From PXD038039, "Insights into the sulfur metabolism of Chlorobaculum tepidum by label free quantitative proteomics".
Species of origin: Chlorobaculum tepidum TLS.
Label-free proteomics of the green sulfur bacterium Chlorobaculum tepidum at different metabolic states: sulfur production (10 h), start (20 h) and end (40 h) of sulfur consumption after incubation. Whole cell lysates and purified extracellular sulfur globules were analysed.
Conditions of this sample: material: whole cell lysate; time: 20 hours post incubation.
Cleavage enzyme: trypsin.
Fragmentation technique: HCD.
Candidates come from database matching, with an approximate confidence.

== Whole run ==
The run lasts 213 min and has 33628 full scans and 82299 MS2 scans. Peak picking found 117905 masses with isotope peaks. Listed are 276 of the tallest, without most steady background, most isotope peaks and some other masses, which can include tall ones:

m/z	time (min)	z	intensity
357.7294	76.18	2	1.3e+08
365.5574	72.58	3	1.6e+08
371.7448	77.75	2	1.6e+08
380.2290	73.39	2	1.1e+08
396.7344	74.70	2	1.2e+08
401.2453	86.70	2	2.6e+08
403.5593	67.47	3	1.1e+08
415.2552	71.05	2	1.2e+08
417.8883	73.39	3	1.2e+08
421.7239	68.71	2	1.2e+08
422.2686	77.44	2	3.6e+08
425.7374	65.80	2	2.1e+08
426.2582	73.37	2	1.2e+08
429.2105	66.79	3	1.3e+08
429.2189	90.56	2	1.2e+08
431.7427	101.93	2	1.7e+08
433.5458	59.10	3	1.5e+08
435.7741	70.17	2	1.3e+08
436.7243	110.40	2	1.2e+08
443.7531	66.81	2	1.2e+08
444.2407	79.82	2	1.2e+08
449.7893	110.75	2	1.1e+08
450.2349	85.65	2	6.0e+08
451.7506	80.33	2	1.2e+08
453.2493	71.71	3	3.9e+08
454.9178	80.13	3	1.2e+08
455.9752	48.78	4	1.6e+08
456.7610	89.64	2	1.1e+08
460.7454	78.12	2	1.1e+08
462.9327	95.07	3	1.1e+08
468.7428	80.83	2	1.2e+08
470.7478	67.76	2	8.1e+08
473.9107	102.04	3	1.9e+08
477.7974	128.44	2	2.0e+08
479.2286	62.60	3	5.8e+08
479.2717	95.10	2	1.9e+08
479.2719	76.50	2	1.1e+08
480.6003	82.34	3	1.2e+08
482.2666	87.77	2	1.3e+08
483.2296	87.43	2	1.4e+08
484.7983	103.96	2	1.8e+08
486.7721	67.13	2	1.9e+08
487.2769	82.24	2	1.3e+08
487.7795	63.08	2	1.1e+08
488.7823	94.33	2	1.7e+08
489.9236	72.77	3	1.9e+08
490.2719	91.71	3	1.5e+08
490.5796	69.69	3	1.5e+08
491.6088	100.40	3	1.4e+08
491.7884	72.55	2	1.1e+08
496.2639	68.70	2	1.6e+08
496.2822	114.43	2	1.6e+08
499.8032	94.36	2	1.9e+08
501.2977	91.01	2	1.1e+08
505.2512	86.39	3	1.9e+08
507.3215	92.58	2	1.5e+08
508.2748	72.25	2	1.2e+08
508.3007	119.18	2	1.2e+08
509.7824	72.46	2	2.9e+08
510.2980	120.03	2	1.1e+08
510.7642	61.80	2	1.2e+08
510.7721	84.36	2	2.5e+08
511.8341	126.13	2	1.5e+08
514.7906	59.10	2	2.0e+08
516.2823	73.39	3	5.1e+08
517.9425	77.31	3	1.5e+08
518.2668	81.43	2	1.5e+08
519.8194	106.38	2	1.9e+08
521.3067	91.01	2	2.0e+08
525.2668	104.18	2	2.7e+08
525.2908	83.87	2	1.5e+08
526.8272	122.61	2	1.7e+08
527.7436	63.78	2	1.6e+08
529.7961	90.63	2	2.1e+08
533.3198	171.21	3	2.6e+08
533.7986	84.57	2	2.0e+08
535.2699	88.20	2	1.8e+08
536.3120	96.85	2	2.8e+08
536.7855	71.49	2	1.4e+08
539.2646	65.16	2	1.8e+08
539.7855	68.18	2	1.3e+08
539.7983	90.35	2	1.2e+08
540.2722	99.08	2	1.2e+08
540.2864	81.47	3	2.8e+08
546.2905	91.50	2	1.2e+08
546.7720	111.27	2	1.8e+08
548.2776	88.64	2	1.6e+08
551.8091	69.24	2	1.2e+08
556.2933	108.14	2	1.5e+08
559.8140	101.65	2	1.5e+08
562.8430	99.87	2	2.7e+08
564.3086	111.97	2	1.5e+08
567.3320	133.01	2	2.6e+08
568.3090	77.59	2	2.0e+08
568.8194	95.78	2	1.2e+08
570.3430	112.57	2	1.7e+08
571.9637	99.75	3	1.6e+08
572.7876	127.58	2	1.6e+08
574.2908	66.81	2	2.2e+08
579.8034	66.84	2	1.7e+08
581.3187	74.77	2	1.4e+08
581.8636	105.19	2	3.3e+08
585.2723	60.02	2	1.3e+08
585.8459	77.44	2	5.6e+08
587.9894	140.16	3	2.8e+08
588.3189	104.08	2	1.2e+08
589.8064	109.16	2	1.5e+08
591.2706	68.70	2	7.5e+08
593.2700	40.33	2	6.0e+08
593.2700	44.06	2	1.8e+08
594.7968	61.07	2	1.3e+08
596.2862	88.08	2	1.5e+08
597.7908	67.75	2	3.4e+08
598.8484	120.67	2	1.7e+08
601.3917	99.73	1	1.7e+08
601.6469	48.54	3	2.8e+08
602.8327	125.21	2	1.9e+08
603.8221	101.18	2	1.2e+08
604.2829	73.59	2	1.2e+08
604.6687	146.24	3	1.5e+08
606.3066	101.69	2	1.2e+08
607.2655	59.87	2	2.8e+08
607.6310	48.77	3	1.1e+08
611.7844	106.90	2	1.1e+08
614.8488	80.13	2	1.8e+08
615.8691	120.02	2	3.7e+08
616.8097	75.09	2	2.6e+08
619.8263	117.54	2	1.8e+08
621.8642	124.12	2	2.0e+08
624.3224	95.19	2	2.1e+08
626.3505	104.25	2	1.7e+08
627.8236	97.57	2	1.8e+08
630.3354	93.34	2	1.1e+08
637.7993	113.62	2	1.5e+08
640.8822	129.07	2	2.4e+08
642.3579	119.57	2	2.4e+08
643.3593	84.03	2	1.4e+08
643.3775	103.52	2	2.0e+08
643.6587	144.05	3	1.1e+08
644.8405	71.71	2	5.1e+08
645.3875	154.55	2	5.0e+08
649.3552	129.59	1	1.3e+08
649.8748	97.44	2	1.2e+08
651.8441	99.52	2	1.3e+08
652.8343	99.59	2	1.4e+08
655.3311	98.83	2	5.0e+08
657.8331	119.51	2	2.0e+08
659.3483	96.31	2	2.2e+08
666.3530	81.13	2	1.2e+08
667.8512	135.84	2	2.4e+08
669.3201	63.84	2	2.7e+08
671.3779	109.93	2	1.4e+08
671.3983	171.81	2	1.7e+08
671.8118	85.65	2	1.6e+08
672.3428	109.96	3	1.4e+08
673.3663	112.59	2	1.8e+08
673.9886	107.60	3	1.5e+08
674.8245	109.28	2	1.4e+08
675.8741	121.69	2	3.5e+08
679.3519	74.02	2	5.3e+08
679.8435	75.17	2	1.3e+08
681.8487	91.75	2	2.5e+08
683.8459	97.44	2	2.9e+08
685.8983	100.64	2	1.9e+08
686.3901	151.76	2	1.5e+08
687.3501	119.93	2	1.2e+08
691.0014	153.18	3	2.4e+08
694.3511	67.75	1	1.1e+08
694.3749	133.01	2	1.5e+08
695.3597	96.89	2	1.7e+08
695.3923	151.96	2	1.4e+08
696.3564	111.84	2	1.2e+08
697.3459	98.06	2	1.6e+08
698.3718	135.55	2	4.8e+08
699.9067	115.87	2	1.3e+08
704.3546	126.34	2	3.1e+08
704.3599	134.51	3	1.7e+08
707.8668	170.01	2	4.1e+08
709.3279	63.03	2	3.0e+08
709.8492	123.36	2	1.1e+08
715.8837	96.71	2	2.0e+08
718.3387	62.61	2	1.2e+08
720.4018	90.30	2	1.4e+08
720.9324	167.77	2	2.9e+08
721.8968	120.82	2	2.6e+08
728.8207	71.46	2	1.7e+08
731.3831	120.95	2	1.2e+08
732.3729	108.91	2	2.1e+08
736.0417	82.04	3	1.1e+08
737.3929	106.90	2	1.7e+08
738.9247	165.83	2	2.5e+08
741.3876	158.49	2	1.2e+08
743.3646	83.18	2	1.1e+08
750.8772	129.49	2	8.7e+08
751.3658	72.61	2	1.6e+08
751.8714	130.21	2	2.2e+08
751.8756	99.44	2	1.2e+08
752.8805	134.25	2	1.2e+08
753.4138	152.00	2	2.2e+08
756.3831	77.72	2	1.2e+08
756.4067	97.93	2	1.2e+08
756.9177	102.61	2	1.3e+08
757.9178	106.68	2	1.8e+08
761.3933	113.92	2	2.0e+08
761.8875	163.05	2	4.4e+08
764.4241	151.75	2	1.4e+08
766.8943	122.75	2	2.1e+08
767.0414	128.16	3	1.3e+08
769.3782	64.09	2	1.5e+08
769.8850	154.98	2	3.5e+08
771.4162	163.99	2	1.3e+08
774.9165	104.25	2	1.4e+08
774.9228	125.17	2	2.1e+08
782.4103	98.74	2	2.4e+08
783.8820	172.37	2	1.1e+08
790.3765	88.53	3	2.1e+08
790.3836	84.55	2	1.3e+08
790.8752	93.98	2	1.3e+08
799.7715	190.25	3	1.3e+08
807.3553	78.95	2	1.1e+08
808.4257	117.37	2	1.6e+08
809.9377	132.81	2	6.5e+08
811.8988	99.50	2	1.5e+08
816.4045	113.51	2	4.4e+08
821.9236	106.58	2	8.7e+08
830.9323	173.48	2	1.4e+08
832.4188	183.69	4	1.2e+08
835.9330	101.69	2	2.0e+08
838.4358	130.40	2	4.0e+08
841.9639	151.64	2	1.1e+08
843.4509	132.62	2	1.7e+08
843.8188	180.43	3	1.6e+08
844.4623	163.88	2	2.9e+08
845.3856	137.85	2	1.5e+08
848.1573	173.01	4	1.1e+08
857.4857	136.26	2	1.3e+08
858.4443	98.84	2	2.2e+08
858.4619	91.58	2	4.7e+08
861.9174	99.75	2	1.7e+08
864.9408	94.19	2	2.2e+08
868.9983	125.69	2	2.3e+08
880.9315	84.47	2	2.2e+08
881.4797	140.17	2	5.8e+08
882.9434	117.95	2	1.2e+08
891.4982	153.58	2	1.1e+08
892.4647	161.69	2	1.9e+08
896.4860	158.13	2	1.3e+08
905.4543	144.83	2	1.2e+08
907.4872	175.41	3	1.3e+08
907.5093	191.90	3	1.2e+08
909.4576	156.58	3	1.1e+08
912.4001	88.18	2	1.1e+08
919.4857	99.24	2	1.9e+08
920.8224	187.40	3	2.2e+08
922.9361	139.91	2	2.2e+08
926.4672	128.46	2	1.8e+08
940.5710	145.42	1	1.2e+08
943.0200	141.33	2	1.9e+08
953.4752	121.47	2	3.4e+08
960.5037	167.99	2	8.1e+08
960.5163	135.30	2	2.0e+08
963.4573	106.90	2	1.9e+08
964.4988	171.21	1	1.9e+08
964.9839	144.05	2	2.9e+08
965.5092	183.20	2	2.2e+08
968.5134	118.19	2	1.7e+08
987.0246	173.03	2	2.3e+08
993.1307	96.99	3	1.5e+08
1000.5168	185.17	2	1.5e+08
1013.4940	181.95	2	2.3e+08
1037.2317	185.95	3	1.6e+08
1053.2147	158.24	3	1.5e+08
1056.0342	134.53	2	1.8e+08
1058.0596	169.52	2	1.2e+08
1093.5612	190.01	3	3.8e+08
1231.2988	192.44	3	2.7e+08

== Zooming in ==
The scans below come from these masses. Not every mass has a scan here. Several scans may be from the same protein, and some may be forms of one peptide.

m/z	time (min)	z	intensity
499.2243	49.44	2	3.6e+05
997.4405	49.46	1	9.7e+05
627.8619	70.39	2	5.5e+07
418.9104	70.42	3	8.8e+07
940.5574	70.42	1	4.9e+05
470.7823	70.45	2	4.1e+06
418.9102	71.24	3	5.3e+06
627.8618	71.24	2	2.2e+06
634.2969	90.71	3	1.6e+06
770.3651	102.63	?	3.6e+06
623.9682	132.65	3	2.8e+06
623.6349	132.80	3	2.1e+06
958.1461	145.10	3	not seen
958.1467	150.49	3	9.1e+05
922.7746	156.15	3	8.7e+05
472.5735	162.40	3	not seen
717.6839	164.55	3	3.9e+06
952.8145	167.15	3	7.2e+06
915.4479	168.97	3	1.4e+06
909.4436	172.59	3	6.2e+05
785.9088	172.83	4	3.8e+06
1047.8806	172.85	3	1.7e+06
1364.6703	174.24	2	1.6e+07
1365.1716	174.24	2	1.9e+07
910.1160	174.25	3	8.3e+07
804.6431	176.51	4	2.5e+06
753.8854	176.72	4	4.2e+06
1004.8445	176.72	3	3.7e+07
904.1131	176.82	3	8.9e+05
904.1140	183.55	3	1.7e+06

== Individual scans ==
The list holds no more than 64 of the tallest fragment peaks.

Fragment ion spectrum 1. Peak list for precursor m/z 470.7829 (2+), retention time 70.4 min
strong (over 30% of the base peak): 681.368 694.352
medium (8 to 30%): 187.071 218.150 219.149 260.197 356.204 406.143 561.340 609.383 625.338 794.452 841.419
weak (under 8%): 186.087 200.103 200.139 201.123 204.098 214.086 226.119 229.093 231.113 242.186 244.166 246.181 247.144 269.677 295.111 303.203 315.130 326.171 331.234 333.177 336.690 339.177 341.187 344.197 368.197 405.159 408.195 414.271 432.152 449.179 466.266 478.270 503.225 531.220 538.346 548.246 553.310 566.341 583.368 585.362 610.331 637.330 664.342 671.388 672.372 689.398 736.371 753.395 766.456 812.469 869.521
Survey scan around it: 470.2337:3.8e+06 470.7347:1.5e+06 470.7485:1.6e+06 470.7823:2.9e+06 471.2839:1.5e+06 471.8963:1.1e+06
Leading candidate: AGARPIDLK
Confidence: firm
Also possible: nothing close
Protein: Chaperonin GroEL (groEL, Q8KF02)
Labelled peaks: {"b7": 681.368, "y2": 260.197, "b8": 794.452, "b4": 356.204, "a6": 538.346, "y2-H2O": 242.186, "int PID": 326.171, "b7-NH3": 664.342, "b6": 566.341, "b4-NH3": 339.177, "b3": 200.103, "a8": 766.456, "y8": 869.521, "y5": 585.362, "b7^2": 341.187}

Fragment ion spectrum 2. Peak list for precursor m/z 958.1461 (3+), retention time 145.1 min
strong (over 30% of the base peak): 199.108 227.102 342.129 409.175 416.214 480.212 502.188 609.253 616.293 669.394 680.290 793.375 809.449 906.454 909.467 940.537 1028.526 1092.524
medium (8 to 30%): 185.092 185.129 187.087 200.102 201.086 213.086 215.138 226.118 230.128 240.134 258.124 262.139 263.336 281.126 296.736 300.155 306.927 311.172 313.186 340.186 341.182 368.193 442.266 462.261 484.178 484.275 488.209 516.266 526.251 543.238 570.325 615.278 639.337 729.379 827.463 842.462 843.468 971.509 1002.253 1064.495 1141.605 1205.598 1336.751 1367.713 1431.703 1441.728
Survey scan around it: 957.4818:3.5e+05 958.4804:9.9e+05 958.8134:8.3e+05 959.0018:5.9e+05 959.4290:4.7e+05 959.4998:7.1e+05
Leading candidate: KEIAQVGTISANNDPEIGELIAEAM(ox)DK
Confidence: firm
Also possible: nothing close
Protein: Chaperonin GroEL (groEL, Q8KF02)
Labelled peaks: {"y10": 1092.524, "y10-CH4SO": 1028.526, "y6": 680.290, "y4": 480.212, "b9": 940.537, "b6": 669.394, "y6-CH4SO": 616.293, "y5": 609.253, "int DPE": 342.129, "y8": 906.454, "y4-CH4SO": 416.214, "y7": 793.375, "y3": 409.175, "b8-H2O": 809.449, "int EIG": 300.155, "b8": 827.463, "y13-CH4SO": 1367.713, "y7-CH4SO": 729.379, "b5": 570.325, "y11": 1205.598, "b4": 442.266, "b2-H2O": 240.134, "int PEI": 340.186, "y9-CH4SO": 971.509, "y11-CH4SO": 1141.605, "int PEIGE": 526.251, "y13": 1431.703, "y8-CH4SO": 842.462, "b14": 1441.728, "int IAQ": 313.186, "y2": 262.139, "int PEIGEL": 639.337, "b9-NH3^2": 462.261}

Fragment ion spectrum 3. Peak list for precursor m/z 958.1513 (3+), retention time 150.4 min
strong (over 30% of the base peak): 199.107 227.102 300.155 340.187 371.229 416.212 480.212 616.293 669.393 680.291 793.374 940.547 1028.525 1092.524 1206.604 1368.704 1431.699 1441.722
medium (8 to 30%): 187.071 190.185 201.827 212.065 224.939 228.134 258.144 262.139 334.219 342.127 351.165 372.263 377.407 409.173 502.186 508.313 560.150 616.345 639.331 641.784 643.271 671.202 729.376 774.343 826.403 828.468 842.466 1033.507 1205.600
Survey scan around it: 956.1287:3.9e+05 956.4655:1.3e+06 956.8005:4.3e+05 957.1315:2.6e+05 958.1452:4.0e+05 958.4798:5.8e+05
The same precursor as scan 2, but 5 min later. Shared peaks include that scan's y2, y3, y4, y6, y7, y10, y11 and y13.
Leading candidate: KEIAQVGTISANNDPEIGELIAEAM(ox)DK
Confidence: good
Also possible: nothing close
Protein: Chaperonin GroEL (groEL, Q8KF02)
Labelled peaks: {"y10": 1092.524, "y6": 680.291, "y10-CH4SO": 1028.525, "y6-CH4SO": 616.293, "b6": 669.393, "y4": 480.212, "y7": 793.374, "b9": 940.547, "y4-CH4SO": 416.212, "y13": 1431.699, "b3": 371.229, "int EIG": 300.155, "int PEI": 340.187, "b14": 1441.722, "y11 iso1": 1206.604, "int DPE": 342.127, "int PEIGEL": 639.331, "y7-CH4SO": 729.376, "y11": 1205.600, "y3": 409.173, "y8-CH4SO": 842.466, "b2": 258.144, "y2": 262.139}

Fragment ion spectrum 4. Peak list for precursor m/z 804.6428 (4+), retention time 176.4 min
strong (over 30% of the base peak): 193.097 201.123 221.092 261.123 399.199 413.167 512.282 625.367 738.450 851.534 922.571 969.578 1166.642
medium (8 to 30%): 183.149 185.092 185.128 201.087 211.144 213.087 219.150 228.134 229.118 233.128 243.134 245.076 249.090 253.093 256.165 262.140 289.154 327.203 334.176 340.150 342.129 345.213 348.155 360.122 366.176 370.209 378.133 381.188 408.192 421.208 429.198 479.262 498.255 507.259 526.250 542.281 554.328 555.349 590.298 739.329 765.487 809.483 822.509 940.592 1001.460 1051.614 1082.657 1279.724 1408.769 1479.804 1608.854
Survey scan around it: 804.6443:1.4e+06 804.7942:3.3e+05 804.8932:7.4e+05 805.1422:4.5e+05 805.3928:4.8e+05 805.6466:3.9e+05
Leading candidate: GYLSPYFVTNSETM(ox)EAELDEALILIHDK as its M+1 isotope
Confidence: good
Also possible: nothing close
Protein: Chaperonin GroEL (groEL, Q8KF02)
Labelled peaks: {"a2": 193.097, "y3": 399.199, "y5": 625.367, "b2": 221.092, "y6": 738.450, "y10": 1166.642, "y8": 922.571, "y4": 512.282, "y7": 851.534, "int LS": 201.123, "int PY": 261.123, "int PYF": 408.192, "int AL": 185.128, "y11": 1279.724, "int PY-CO": 233.128, "int HD": 253.093, "int EA": 201.087, "b3": 334.176, "y9": 1051.614, "y12": 1408.769, "b4": 421.208, "y2": 262.140, "int PYFV": 507.259, "int AELD": 429.198, "y13": 1479.804, "int SP": 185.092, "int DE": 245.076, "y14": 1608.854, "int LD": 229.118, "int ETM(ox)": 378.133, "int TM(ox)": 249.090, "int EL": 243.134, "int SPY": 348.155, "int IHD": 366.176, "int ETM(ox)-H2O": 360.122, "int LIHD": 479.262, "y3-H2O": 381.188}

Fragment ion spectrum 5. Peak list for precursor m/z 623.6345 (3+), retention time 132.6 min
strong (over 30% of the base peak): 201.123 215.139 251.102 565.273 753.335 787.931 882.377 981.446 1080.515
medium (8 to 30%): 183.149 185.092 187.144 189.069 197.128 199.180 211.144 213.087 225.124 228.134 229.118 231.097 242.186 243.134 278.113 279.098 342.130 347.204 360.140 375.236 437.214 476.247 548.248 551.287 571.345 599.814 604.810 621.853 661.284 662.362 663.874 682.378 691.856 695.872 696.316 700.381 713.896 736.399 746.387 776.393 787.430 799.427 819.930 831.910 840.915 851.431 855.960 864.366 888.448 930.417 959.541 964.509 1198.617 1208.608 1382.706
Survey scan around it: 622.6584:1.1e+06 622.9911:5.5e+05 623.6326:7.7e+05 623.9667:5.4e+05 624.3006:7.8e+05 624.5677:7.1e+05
Leading candidate: GMETELKVVEGMQFDR
Confidence: firm
Also possible: nothing close
Protein: Chaperonin GroEL (groEL, Q8KF02)
Labelled peaks: {"y8": 981.446, "y9": 1080.515, "y6": 753.335, "y7": 882.377, "int VE-CO": 201.123, "y4": 565.273, "int EL-CO": 215.139, "y3": 437.214, "int VE": 229.118, "b2": 189.069, "y10": 1208.608, "y14^2": 840.915, "int EL": 243.134, "int LK": 242.186, "int ET": 231.097, "y13^2": 776.393, "int ETE-H2O": 342.130, "int ET-H2O": 213.087, "b8": 888.448, "y14-H2O^2": 831.910, "y7-H2O": 864.366, "int ETE": 360.140, "y10^2": 604.810, "y5": 696.316, "b6": 661.284, "y4-NH3": 548.248, "int EL-H2O": 225.124}
Apparently also in the isolation window: DYVQNYLSKPSPHLDTLAFER (4+), giving b2 279.098, y6 736.399, y7 851.431, y8 964.509, y10 1198.617, y12 1382.706

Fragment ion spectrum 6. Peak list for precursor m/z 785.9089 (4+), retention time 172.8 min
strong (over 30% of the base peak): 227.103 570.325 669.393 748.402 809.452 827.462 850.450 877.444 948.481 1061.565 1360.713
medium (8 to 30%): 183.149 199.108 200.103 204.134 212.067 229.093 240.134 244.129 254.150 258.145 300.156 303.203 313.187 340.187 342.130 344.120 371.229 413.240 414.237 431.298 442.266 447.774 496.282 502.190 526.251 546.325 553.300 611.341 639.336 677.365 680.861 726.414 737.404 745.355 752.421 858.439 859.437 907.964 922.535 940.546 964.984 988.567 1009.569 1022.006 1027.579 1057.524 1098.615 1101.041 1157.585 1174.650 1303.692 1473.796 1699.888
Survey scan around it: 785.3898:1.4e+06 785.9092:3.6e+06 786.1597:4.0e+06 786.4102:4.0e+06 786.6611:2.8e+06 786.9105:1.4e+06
Relative to scan 3, the neutral mass is about 268.17 Da heavier. Recurring here: that scan's b2, b3, b6 and b9. Moved by the same mass: scan 3's y4 to 748.402 (y7 here), y6 to 948.481 (y9 here), y7 to 1061.565 (y10 here), y10 to 1360.713 (y13 here), y11 to 1473.796 (y14 here).
Leading candidate: KEIAQVGTISANNDPEIGELIAEAMDKVGK
Confidence: firm
Also possible: nothing close
Protein: Chaperonin GroEL (groEL, Q8KF02)
Labelled peaks: {"y9": 948.481, "y16^2": 850.450, "y13": 1360.713, "b8": 827.462, "b8-H2O": 809.452, "int PE": 227.103, "b5": 570.325, "y10": 1061.565, "y8": 877.444, "b6": 669.393, "y7": 748.402, "b9": 940.546, "y4": 431.298, "b7": 726.414, "y11": 1174.650, "y2": 204.134, "y16": 1699.888, "int PEIGEL": 639.336, "y6": 677.365, "int PEIGE": 526.251, "int PEI": 340.187, "y14": 1473.796, "y3": 303.203, "b2-H2O": 240.134, "int DPE": 342.130, "int EIG": 300.156, "b3": 371.229, "int NND": 344.120, "y5": 546.325, "int PE-CO": 199.108, "b4": 442.266, "int NN": 229.093, "y22^2": 1157.585, "int IAQ": 313.187, "b10-H2O": 1009.569, "y19^2": 1022.006, "y12": 1303.692, "b2": 258.145, "b9-H2O": 922.535, "y8-H2O": 859.437, "y21^2": 1101.041, "b5-NH3": 553.300, "y17^2": 907.964, "b11": 1098.615, "int DK": 244.129, "y14^2": 737.404, "b10": 1027.579, "int IGEL": 413.240, "y13^2": 680.861, "y18^2": 964.984, "int AQ": 200.103, "y20^2": 1057.524, "b8^2": 414.237}

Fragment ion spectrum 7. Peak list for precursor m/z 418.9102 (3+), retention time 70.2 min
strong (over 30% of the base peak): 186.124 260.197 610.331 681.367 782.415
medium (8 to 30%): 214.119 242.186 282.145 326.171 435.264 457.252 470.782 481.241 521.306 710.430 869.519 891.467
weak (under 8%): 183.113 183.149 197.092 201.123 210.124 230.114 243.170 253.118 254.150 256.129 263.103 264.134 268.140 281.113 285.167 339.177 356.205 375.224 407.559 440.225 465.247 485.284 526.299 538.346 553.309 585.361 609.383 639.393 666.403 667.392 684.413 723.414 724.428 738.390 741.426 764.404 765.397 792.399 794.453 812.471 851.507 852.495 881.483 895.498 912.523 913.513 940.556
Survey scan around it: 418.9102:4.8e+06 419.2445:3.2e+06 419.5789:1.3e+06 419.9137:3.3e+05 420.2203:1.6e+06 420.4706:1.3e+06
Compared with scan 1, this peptide measures about 314.16 Da heavier. The two peak together, so the shorter may have broken off the longer in the ion source. Recurring here: scan 1's y2, y5 and y8.
Leading candidate: NVTAGARPIDLK
Confidence: firm
Also possible: nothing close
Protein: Chaperonin GroEL (groEL, Q8KF02)
Labelled peaks: {"a2": 186.124, "y2": 260.197, "y8": 869.519, "y10^2": 521.306, "y8^2": 435.264, "b2": 214.119, "int PID": 326.171, "y2-H2O": 242.186, "y9^2": 470.782, "y9": 940.556, "y5": 585.361, "int GAR": 285.167, "int AGAR": 356.205, "y8-H2O": 851.507, "y8-NH3": 852.495, "y3": 375.224, "int TAG": 230.114, "y2-NH3": 243.170, "b2-NH3": 197.092}

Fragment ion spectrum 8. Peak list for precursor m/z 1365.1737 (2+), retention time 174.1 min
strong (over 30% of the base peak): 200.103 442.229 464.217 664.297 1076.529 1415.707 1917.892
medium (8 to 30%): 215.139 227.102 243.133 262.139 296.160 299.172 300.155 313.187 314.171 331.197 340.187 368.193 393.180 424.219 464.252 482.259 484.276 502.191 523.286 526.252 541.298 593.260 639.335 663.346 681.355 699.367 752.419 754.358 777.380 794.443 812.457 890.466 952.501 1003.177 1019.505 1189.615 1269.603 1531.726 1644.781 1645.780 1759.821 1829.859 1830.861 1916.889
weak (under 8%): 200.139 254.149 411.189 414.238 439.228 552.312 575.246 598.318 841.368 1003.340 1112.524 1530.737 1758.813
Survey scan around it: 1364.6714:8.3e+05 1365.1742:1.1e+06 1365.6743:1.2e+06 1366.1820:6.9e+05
Leading candidate: EIAQVGTISANNDPEIGELIAEAMDK as its M+1 isotope
Confidence: firm
Also possible: nothing close
Protein: Chaperonin GroEL (groEL, Q8KF02)
Labelled peaks: {"y13": 1415.707, "y6": 664.297, "y10": 1076.529, "int AQ": 200.103, "y4": 464.217, "b4": 442.229, "y18 iso1": 1917.892, "b4-H2O": 424.219, "y7": 777.380, "y8": 890.466, "b3-H2O": 296.160, "int IAQ": 313.187, "a2": 215.139, "b7-H2O": 681.355, "y5": 593.260, "b2": 243.133, "b5": 541.298, "y18": 1916.889, "y3": 393.180, "int PEIGEL": 639.335, "y2": 262.139, "y11": 1189.615, "b5-H2O": 523.286, "y15 iso1": 1645.780, "b3": 314.171, "int PEIGE": 526.252, "int PEI": 340.187, "y15": 1644.781, "b7": 699.367, "b8-H2O": 794.443, "y17 iso1": 1830.861, "int EIG": 300.155, "int PE": 227.102, "y16 iso1": 1759.821, "b10-H2O": 952.501, "y17": 1829.859, "y9": 1019.505, "b8": 812.457, "int AQV": 299.172, "y16": 1758.813, "y14": 1530.737, "b6": 598.318, "y5-H2O": 575.246}

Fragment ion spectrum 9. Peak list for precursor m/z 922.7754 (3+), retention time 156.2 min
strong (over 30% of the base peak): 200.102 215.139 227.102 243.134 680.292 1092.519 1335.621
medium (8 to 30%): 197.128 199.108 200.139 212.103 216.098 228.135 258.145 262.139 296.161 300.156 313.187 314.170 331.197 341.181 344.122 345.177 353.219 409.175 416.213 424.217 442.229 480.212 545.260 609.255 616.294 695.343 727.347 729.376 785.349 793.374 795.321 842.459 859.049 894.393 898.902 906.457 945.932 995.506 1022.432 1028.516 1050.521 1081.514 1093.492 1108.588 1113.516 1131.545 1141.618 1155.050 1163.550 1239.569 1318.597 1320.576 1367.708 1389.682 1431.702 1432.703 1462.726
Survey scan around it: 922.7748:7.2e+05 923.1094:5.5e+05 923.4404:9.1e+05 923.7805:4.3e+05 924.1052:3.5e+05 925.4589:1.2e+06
Compared with scan 2, the neutral mass is about 106.11 Da lighter. Shared peaks include that scan's y3, y4, y5, y6, y7, y8, y10 and y13. Moved by the same mass: that scan's b14 to 1335.621 (b13 here).
Leading candidate: EIAQVGTISANNDPEIGELIAEAM(ox)DK and a sodium ion in place of a proton (+21.982 Da), position not fixed by the fragments
Confidence: good
Also possible: nothing close
Protein: Chaperonin GroEL (groEL, Q8KF02)
Labelled peaks: {"a2": 215.139, "y6": 680.292, "int AQ": 200.102, "b2": 243.134, "b13": 1335.621, "int PE": 227.102, "y10": 1092.519, "y6-CH4SO": 616.294, "b3-H2O": 296.161, "int IAQ": 313.187, "y5": 609.255, "y7-CH4SO": 729.376, "y21-CH4SO^2": 1081.514, "y4": 480.212, "y7": 793.374, "y4-CH4SO": 416.213, "y2": 262.139, "y13-CH4SO": 1367.708, "b3": 314.170, "int PE-CO": 199.108, "y13 iso1": 1432.703, "y8-CH4SO": 842.459, "b4-H2O": 424.217, "y13": 1431.702, "y3-CH4SO": 345.177, "b13-NH3": 1318.597, "b4": 442.229, "y16^2": 898.902, "y21^2": 1113.516, "y3": 409.175, "y8": 906.457, "int EIG": 300.156, "int QV": 228.135, "y5-CH4SO": 545.260, "int VGT": 258.145, "int QV-CO": 200.139}

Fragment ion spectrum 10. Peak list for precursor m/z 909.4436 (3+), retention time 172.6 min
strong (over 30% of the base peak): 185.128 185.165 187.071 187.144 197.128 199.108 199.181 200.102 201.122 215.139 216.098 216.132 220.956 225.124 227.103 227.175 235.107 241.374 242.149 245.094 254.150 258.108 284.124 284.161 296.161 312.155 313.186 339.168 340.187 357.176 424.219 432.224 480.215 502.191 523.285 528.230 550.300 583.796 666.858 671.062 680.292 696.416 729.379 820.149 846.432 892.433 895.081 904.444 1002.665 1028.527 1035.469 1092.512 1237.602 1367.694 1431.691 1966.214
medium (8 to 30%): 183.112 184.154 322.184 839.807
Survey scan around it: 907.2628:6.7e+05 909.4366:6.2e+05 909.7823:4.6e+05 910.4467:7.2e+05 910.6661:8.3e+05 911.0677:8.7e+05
Leading candidate: (pyro)-EIAQVGTISANNDPEIGELIAEAM(ox)DK
Confidence: tentative
Also possible: nothing close
Protein: Chaperonin GroEL (groEL, Q8KF02), if the peptide is right
Labelled peaks: {"b4": 424.219, "y10-CH4SO": 1028.527, "b3": 296.161, "y6": 680.292, "y10": 1092.512, "y7-CH4SO": 729.379, "y4": 480.215, "y13": 1431.691, "b5": 523.285, "b2": 225.124, "a2": 197.128}

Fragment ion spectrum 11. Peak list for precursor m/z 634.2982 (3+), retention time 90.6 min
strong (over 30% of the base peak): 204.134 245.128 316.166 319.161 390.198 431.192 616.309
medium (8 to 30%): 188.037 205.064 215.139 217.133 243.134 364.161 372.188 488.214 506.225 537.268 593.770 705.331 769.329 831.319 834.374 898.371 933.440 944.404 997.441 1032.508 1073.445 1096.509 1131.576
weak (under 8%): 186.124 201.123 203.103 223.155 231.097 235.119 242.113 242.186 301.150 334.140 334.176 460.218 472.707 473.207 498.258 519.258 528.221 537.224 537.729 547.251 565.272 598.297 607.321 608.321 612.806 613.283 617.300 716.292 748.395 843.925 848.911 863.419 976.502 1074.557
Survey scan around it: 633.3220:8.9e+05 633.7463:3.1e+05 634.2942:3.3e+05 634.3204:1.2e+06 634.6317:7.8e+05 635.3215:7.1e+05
Leading candidate: GM(ox)ETELKVVEGM(ox)QFDR
Confidence: good
Also possible: nothing close
Protein: Chaperonin GroEL (groEL, Q8KF02)
Labelled peaks: {"y8": 997.441, "y7-CH4SO": 834.374, "y9-CH4SO": 1032.508, "y8-CH4SO": 933.440, "y6-CH4SO": 705.331, "y6": 769.329, "y7": 898.371, "b2": 205.064, "y9": 1096.509, "y4": 565.272, "b6-CH4SO": 613.283, "y10^2": 612.806, "y14^2": 848.911}

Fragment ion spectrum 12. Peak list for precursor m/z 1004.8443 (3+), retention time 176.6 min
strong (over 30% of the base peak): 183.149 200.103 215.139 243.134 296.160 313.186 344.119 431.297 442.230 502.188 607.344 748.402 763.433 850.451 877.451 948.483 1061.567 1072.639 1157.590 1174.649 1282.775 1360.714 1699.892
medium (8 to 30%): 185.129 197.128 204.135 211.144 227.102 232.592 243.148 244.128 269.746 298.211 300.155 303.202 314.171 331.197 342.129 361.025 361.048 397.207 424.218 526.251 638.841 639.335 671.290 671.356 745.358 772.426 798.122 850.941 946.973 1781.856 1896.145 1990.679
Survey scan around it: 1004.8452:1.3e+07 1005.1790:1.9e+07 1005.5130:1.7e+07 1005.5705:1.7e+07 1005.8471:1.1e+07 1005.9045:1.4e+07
Against scan 6, the neutral mass is about 128.10 Da lighter. Recurring here: scan 6's y8, y9, y10, y11, y13, y16, y16^2 and y22^2. Moved by the same mass: that scan's b3 to 243.134 (b2 here), b4 to 314.171 (b3 here), b5 to 442.230 (b4 here).
Leading candidate: EIAQVGTISANNDPEIGELIAEAMDKVGK
Confidence: firm
Also possible: nothing close
Protein: Chaperonin GroEL (groEL, Q8KF02)
Labelled peaks: {"y16": 1699.892, "a2": 215.139, "y13": 1360.714, "int AQ": 200.103, "y9": 948.483, "y10": 1061.567, "b3-H2O": 296.160, "y11": 1174.649, "b2": 243.134, "y16^2": 850.451, "y7": 748.402, "b4": 442.230, "int IAQ": 313.186, "y8": 877.451, "int NND": 344.119, "y22^2": 1157.590, "y4": 431.297, "b4-H2O": 424.218, "y3": 303.202, "int EIG": 300.155, "int PEIGEL": 639.335, "int DPE": 342.129, "b3": 314.171, "int PEIGE": 526.251, "int PE": 227.102, "int DK": 244.128, "y2": 204.135}
Apparently also in the isolation window: AIIAGAGGAAHLPGVTAAMTPLPVIGVPIYSK (3+), giving b2 185.129, b3 298.211, y3 397.207, y5 607.344, y7 763.433, y10 1072.639, y12 1282.775

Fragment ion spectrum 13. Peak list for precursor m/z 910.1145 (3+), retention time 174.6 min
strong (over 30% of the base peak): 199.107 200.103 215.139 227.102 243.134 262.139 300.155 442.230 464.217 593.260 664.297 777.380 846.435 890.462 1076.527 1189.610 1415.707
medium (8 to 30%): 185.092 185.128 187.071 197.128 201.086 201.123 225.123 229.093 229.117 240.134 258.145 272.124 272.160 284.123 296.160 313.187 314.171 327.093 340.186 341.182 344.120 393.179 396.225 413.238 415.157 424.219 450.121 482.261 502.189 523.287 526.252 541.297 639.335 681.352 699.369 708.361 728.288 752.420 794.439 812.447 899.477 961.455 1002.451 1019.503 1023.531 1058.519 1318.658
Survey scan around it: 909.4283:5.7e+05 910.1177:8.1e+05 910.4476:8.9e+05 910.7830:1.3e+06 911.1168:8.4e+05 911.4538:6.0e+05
Relative to scan 12, this peptide measures about 284.19 Da lighter. The peaks in common include that scan's b2, b3 and b4. Shifted by that mass: that scan's y7 to 464.217 (y4 here), y8 to 593.260 (y5 here), y9 to 664.297 (y6 here), y10 to 777.380 (y7 here), y11 to 890.462 (y8 here).
Leading candidate: EIAQVGTISANNDPEIGELIAEAMDK
Confidence: firm
Also possible: nothing close
Protein: Chaperonin GroEL (groEL, Q8KF02)
Labelled peaks: {"y10": 1076.527, "int PE": 227.102, "y6": 664.297, "y4": 464.217, "y13": 1415.707, "a2": 215.139, "y2": 262.139, "int AQ": 200.103, "b2": 243.134, "y8": 890.462, "int EIG": 300.155, "y5": 593.260, "y11": 1189.610, "y7": 777.380, "b4": 442.230, "int PE-CO": 199.107, "int PEI": 340.186, "b4-H2O": 424.219, "y3": 393.179, "int IAQ": 313.187, "b3-H2O": 296.160, "b5-H2O": 523.287, "int PEIGE": 526.252, "b8-H2O": 794.439, "b5": 541.297, "b3": 314.171, "int NN": 229.093, "int AE": 201.086, "y9": 1019.503, "b7": 699.369, "int IGEL": 413.238, "b7-H2O": 681.352, "y10-H2O": 1058.519, "int ANND": 415.157, "int GE": 187.071, "int IS": 201.123, "int PEIGEL": 639.335, "int AEA": 272.124, "int VGT-H2O": 240.134, "b8": 812.447, "int IA": 185.128, "y12": 1318.658, "y13^2": 708.361, "int NND": 344.120, "b9": 899.477, "b2-H2O": 225.123, "int GTI": 272.160, "int VGT": 258.145}

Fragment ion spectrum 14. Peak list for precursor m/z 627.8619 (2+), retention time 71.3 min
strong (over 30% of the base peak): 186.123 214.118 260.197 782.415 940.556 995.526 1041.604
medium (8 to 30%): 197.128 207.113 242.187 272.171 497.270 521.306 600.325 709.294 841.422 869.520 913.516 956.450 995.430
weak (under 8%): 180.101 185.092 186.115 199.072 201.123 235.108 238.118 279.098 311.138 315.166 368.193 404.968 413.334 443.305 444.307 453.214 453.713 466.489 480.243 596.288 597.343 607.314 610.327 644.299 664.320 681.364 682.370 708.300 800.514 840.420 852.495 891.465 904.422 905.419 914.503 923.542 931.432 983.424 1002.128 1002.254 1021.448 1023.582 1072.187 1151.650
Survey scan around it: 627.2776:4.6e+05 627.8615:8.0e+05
Same neutral mass as scan 7, in a different charge state. The peaks in common include that scan's b2, y2, y8, y9 and y10^2.
Leading candidate: NVTAGARPIDLK
Confidence: good
Also possible: nothing close
Protein: Chaperonin GroEL (groEL, Q8KF02)
Labelled peaks: {"a2": 186.123, "y10": 1041.604, "b10": 995.526, "y2": 260.197, "y9": 940.556, "b2": 214.118, "y8": 869.520, "y2-H2O": 242.187, "y10^2": 521.306, "y8-NH3": 852.495, "int VT": 201.123, "b3": 315.166, "b4-H2O": 368.193}

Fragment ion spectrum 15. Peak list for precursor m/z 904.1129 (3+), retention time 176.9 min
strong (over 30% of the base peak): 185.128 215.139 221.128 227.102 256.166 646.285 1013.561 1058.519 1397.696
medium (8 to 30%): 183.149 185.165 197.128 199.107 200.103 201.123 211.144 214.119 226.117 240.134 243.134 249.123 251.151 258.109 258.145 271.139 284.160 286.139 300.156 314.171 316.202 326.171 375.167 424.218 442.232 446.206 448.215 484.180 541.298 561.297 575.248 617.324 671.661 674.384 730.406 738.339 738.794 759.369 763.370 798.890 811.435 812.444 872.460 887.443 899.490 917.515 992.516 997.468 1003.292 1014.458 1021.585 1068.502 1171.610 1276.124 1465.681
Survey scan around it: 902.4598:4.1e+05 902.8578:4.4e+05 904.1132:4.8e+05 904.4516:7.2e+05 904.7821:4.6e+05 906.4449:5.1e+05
Against scan 13, this peptide measures about 18.00 Da lighter. The peaks in common include scan 13's b2, b3, b4, b5, b8 and b9. Moved by the same mass: that scan's y3 to 375.167, y4 to 446.206, y5 to 575.248, y6 to 646.285, y7 to 759.369.
Leading candidate: EIAQVGTISANNDPEIGELIAEAMD(-h2o)K
Confidence: good
Also possible: nothing close
Protein: Chaperonin GroEL (groEL, Q8KF02)
Labelled peaks: {"y10": 1058.519, "y13": 1397.696, "y2-NH3": 227.102, "y6": 646.285, "a2": 215.139, "int EIG": 300.156, "b2": 243.134, "y4": 446.206, "int VGT": 258.145, "y7": 759.369, "int VGT-H2O": 240.134, "b4-H2O": 424.218, "b4": 442.232, "b5": 541.298, "b8": 812.444, "y11": 1171.610, "b9": 899.490, "y3": 375.167, "y8": 872.460, "y5": 575.248, "y2-H2O": 226.117, "b3": 314.171}

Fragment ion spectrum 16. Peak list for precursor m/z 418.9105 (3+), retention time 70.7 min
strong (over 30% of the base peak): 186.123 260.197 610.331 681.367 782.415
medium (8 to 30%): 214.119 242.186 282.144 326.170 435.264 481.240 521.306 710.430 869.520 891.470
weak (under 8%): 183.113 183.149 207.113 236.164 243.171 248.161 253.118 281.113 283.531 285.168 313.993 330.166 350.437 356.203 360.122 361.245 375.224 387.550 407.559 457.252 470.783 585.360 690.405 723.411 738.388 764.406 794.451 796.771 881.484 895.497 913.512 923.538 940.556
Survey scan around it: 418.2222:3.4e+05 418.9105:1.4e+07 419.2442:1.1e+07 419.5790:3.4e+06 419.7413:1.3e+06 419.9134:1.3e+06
Same neutral mass as scan 14, at another charge. Recurring here: scan 14's b2, y2, y8, y9 and y10^2.
Leading candidate: NVTAGARPIDLK
Confidence: firm
Also possible: nothing close
Protein: Chaperonin GroEL (groEL, Q8KF02)
Labelled peaks: {"a2": 186.123, "y2": 260.197, "y8": 869.520, "y10^2": 521.306, "y8^2": 435.264, "b2": 214.119, "int PID": 326.170, "y2-H2O": 242.186, "y9^2": 470.783, "y5": 585.360, "y9": 940.556, "int GAR": 285.168, "y3": 375.224, "int AGAR": 356.203, "y2-NH3": 243.171, "y9-NH3": 923.538}

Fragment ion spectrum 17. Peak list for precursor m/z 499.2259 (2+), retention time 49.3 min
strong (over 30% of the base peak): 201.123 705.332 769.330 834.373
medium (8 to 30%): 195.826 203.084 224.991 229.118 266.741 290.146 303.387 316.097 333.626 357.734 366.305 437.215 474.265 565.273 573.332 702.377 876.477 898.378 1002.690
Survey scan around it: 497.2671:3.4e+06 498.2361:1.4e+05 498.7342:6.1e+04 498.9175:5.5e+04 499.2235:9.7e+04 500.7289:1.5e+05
Relative to scan 11, this peptide measures about 903.44 Da lighter. The peaks in common include that scan's y4, y6 and y7.
Leading candidate: VEGM(ox)QFDR
Confidence: firm
Also possible: nothing close
Protein: Chaperonin GroEL (groEL, Q8KF02)
Labelled peaks: {"y6-CH4SO": 705.332, "a2": 201.123, "y6": 769.330, "y7-CH4SO": 834.373, "y3": 437.215, "y4": 565.273, "b2": 229.118, "y2": 290.146, "y7": 898.378}

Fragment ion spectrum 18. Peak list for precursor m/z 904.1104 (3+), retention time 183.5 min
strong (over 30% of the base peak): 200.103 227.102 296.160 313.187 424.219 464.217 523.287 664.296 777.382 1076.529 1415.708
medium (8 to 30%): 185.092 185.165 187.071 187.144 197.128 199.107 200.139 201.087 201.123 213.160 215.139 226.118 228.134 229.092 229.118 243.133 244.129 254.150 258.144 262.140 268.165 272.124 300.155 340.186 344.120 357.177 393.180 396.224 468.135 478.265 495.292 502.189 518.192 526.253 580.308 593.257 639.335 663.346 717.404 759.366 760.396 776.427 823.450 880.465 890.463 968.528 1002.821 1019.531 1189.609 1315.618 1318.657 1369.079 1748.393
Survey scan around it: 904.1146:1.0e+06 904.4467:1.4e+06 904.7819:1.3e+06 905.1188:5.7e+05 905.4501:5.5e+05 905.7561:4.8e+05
Against scan 13, this peptide measures about 18.01 Da lighter. Recurring here: scan 13's y5, y6, y7, y8, y10, y11, y12 and y13. Shifted by that mass: that scan's b3 to 296.160, b4 to 424.219, b5 to 523.287.
Leading candidate: (pyro)-EIAQVGTISANNDPEIGELIAEAMDK
Confidence: fair
Also possible: nothing close
Protein: Chaperonin GroEL (groEL, Q8KF02), if the peptide is right
Labelled peaks: {"b4": 424.219, "y10": 1076.529, "int AQ": 200.103, "y6": 664.296, "int PE": 227.102, "y13": 1415.708, "b3": 296.160, "b5": 523.287, "int IAQ": 313.187, "y4": 464.217, "y7": 777.382, "y11": 1189.609, "y5": 593.257, "y8": 890.463, "int PE-CO": 199.107, "int PEI": 340.186, "y3": 393.180, "int IS": 201.123, "int EIG": 300.155, "b7-H2O": 663.346, "y2": 262.140, "a2": 197.128, "a4": 396.224, "a5": 495.292, "int PEIGEL": 639.335, "a3": 268.165, "y12": 1318.657, "int QV": 228.134, "int TI": 215.139, "int AE": 201.087, "y2-H2O": 244.129, "int PEIGE": 526.253, "int VGT": 258.144, "int AEA": 272.124, "b6": 580.308, "int QV-CO": 200.139, "int NN": 229.092, "int TI-CO": 187.144, "int GE": 187.071, "int NND": 344.120, "int EI": 243.133, "b8-H2O": 776.427, "y7-H2O": 759.366}

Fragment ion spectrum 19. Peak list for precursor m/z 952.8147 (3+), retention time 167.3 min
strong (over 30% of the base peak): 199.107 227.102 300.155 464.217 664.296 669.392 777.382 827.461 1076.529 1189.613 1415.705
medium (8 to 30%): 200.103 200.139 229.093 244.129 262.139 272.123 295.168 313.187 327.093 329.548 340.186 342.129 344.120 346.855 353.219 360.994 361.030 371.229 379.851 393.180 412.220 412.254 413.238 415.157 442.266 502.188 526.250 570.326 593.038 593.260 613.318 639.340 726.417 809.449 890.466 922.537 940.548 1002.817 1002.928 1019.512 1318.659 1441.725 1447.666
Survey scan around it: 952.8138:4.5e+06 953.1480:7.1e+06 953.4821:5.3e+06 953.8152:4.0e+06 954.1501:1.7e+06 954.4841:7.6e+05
Relative to scan 2, this peptide measures about 15.99 Da lighter. Recurring here: scan 2's b4, b5, b6, b8, b9, b14 and y2. Moved by the same mass: scan 2's y3 to 393.180, y4 to 464.217, y5 to 593.260, y6 to 664.296, y7 to 777.382.
Leading candidate: KEIAQVGTISANNDPEIGELIAEAMDK
Confidence: firm
Also possible: nothing close
Protein: Chaperonin GroEL (groEL, Q8KF02)
Labelled peaks: {"y10": 1076.529, "y6": 664.296, "int PE": 227.102, "y13": 1415.705, "y4": 464.217, "b6": 669.392, "y11": 1189.613, "y7": 777.382, "int PE-CO": 199.107, "int EIG": 300.155, "b8": 827.461, "y5": 593.260, "y2": 262.139, "y8": 890.466, "int PEI": 340.186, "int NN": 229.093, "b9": 940.548, "y9": 1019.512, "y3": 393.180, "int AQ": 200.103, "b4": 442.266, "b8-H2O": 809.449, "b9-H2O": 922.537, "b5": 570.326, "int NND": 344.120, "y12": 1318.659, "b3": 371.229, "b14": 1441.725, "y2-H2O": 244.129, "b7": 726.417, "int PEIGE": 526.250, "int DPE": 342.129, "int IAQ": 313.187, "int AEA": 272.123, "int IGEL": 413.238, "int IAQV": 412.254, "int ANND": 415.157, "b3-H2O": 353.219}

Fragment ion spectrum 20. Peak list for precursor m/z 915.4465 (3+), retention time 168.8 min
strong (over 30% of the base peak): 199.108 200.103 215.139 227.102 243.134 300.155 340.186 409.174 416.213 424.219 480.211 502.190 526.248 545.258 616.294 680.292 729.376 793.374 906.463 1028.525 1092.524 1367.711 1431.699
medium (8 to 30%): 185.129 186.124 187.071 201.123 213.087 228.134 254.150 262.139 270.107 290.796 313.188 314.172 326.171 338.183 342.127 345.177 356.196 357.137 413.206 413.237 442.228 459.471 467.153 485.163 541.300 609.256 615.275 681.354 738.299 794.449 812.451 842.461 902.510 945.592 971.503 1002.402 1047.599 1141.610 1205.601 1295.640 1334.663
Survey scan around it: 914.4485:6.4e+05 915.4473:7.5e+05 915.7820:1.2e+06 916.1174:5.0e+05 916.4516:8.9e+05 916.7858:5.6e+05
Against scan 13, the neutral mass is about 16.00 Da heavier. Recurring here: that scan's b2, b3, b4, b5, b8 and y2. Moved by the same mass: scan 13's y3 to 409.174, y4 to 480.211, y5 to 609.256, y6 to 680.292, y7 to 793.374.
Leading candidate: EIAQVGTISANNDPEIGELIAEAM(ox)DK
Confidence: firm
Also possible: nothing close
Protein: Chaperonin GroEL (groEL, Q8KF02)
Labelled peaks: {"y10": 1092.524, "int PE": 227.102, "y6": 680.292, "y10-CH4SO": 1028.525, "a2": 215.139, "y6-CH4SO": 616.294, "y7-CH4SO": 729.376, "y7": 793.374, "y13": 1431.699, "int AQ": 200.103, "y4": 480.211, "int EIG": 300.155, "y4-CH4SO": 416.213, "y13-CH4SO": 1367.711, "int PE-CO": 199.108, "b2": 243.134, "int PEI": 340.186, "y8": 906.463, "y3": 409.174, "b4-H2O": 424.219, "y5-CH4SO": 545.258, "int PEIGE": 526.248, "y8-CH4SO": 842.461, "y5": 609.256, "y11": 1205.601, "b4": 442.228, "b7-H2O": 681.354, "b5": 541.300, "b8-H2O": 794.449, "y2": 262.139, "y12": 1334.663, "b3": 314.172, "y3-CH4SO": 345.177, "int IA": 185.129, "int QV": 228.134, "int GE": 187.071, "int IGEL": 413.237, "y11-CH4SO": 1141.610, "b8": 812.451, "int IAQ": 313.188, "y9-CH4SO": 971.503, "int DP": 213.087, "int DPE": 342.127, "int IS": 201.123}

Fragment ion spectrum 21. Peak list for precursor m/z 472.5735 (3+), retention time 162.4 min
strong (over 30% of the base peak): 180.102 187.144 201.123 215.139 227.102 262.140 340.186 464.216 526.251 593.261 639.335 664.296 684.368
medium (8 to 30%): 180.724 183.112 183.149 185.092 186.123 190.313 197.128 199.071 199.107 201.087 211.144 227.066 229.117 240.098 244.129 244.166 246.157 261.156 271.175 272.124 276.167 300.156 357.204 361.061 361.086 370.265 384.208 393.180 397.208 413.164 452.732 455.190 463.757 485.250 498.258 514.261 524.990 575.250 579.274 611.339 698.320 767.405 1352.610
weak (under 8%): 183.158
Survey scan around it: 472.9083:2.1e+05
Relative to scan 13, this peptide measures about 1312.62 Da lighter. Recurring here: scan 13's y2, y3, y4, y5 and y6.
Leading candidate: PEIGELIAEAMDK
Confidence: firm
Also possible: nothing close
Protein: Chaperonin GroEL (groEL, Q8KF02)
Labelled peaks: {"y6": 664.296, "b2": 227.102, "b5": 526.251, "b6": 639.335, "y2": 262.140, "y4": 464.216, "b3": 340.186, "y5": 593.261, "int AEA": 272.124, "a6": 611.339, "y3": 393.180, "int EIG": 300.156, "y5-H2O": 575.250, "a2": 199.107, "int AE": 201.087, "y2-H2O": 244.129, "a5": 498.258, "b4": 397.208}

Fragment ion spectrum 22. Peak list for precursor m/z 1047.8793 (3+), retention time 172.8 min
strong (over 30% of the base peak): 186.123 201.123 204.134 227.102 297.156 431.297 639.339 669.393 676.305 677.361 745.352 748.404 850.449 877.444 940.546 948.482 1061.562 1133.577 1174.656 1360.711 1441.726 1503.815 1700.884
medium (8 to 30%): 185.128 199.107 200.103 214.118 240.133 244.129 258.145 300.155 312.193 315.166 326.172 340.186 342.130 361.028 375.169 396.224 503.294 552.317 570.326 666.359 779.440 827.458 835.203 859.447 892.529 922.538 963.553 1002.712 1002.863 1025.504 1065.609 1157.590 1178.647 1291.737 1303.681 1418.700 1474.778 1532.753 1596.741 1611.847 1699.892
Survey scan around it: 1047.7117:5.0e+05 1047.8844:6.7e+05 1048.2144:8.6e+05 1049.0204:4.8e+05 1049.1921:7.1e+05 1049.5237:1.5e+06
Leading candidate: KEIAQVGTISANNDPEIGELIAEAMDKVGK as its M+1 isotope
Confidence: firm
Also possible: nothing close
Protein: Chaperonin GroEL (groEL, Q8KF02)
Labelled peaks: {"y9": 948.482, "y13": 1360.711, "int PE": 227.102, "b14": 1441.726, "y10": 1061.562, "b6": 669.393, "y4": 431.297, "y8": 877.444, "b9": 940.546, "y11": 1174.656, "y16 iso1": 1700.884, "y16^2": 850.449, "y7": 748.404, "int PEIGEL": 639.339, "y2": 204.134, "y2-H2O": 186.123, "y6": 677.361, "int IS": 201.123, "b2": 258.145, "int MDK": 375.169, "int PEI": 340.186, "int EIG": 300.155, "y16": 1699.892, "int DK": 244.129, "b9-H2O": 922.538, "int PE-CO": 199.107, "y22^2": 1157.590, "b5-H2O": 552.317, "b8": 827.458, "b2-H2O": 240.133, "int IA": 185.128, "int AQ": 200.103, "int DPE": 342.130, "y12": 1303.681, "b5": 570.326}

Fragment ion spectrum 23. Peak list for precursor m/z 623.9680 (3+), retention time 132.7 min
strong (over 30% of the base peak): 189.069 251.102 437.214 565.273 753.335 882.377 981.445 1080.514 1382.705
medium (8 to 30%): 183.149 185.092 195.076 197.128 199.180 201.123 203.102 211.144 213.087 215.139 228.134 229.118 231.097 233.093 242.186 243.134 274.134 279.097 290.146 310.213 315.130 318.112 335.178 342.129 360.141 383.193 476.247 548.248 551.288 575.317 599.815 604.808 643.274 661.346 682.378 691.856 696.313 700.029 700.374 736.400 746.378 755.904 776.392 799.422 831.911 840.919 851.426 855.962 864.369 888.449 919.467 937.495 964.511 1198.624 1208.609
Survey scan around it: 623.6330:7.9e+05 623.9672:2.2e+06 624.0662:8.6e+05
Leading candidate: GMETELKVVEGMQFDR as its M+1 isotope
Confidence: firm
Also possible: nothing close
Protein: Chaperonin GroEL (groEL, Q8KF02)
Labelled peaks: {"y8": 981.445, "y7": 882.377, "y6": 753.335, "y9": 1080.514, "y4": 565.273, "y3": 437.214, "b2": 189.069, "int EL-CO": 215.139, "int VE-CO": 201.123, "int ET": 231.097, "y10": 1208.609, "b8": 888.449, "int EL": 243.134, "int ET-H2O": 213.087, "y5": 696.313, "int ETE-H2O": 342.129, "int ETE": 360.141, "int LK": 242.186, "int VE": 229.118, "y7-H2O": 864.369, "y14^2": 840.919, "y2": 290.146, "y14-H2O^2": 831.911, "y10^2": 604.808, "y4-H2O^2": 274.134, "b3": 318.112, "y4-NH3": 548.248, "int ET-CO": 203.102, "y11^2": 661.346, "b6-H2O": 643.274, "y13^2": 776.392}

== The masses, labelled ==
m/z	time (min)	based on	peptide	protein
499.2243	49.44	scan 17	VEGM(ox)QFDR	groEL
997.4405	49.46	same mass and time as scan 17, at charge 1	VEGM(ox)QFDR	groEL
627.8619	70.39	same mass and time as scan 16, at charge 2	NVTAGARPIDLK	groEL
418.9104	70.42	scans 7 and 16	NVTAGARPIDLK	groEL
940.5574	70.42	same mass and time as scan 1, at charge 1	AGARPIDLK	groEL
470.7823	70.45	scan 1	AGARPIDLK	groEL
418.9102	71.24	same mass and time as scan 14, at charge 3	NVTAGARPIDLK	groEL
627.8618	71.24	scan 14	NVTAGARPIDLK	groEL
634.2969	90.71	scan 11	GM(ox)ETELKVVEGM(ox)QFDR	groEL
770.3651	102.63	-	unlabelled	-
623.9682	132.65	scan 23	GMETELKVVEGMQFDR as its M+1 isotope	groEL
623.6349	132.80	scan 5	GMETELKVVEGMQFDR	groEL
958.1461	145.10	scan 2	KEIAQVGTISANNDPEIGELIAEAM(ox)DK	groEL
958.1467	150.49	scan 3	KEIAQVGTISANNDPEIGELIAEAM(ox)DK	groEL
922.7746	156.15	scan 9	EIAQVGTISANNDPEIGELIAEAM(ox)DK plus a sodium ion in place of a proton (+21.982 Da), site not determined	groEL
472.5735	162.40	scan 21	PEIGELIAEAMDK	groEL
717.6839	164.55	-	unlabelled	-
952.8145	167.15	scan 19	KEIAQVGTISANNDPEIGELIAEAMDK	groEL
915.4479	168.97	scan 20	EIAQVGTISANNDPEIGELIAEAM(ox)DK	groEL
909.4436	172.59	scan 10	(pyro)-EIAQVGTISANNDPEIGELIAEAM(ox)DK (only a guess)	groEL, if the peptide is right
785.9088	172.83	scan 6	KEIAQVGTISANNDPEIGELIAEAMDKVGK	groEL
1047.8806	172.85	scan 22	KEIAQVGTISANNDPEIGELIAEAMDKVGK as its M+1 isotope	groEL
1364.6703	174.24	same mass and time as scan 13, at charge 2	EIAQVGTISANNDPEIGELIAEAMDK	groEL
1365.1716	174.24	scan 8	EIAQVGTISANNDPEIGELIAEAMDK as its M+1 isotope	groEL
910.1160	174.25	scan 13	EIAQVGTISANNDPEIGELIAEAMDK	groEL
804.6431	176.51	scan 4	GYLSPYFVTNSETM(ox)EAELDEALILIHDK as its M+1 isotope	groEL
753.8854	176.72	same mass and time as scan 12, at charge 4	EIAQVGTISANNDPEIGELIAEAMDKVGK	groEL
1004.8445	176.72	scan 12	EIAQVGTISANNDPEIGELIAEAMDKVGK	groEL
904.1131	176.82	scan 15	EIAQVGTISANNDPEIGELIAEAMD(-h2o)K	groEL
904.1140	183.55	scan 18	(pyro)-EIAQVGTISANNDPEIGELIAEAMDK (uncertain)	groEL, if the peptide is right

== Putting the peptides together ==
- Scans 1, 2, 3, 4, 5, 6, 7, 8, 9, 11, 12, 13, 14, 15, 16, 17, 19, 20, 21, 22 and 23: 10 peptides of Chaperonin GroEL (groEL, Q8KF02). These scans cover residues 106-117, 142-171 and 182-225 of its 545 residues. Scans 10 and 18 may belong here too.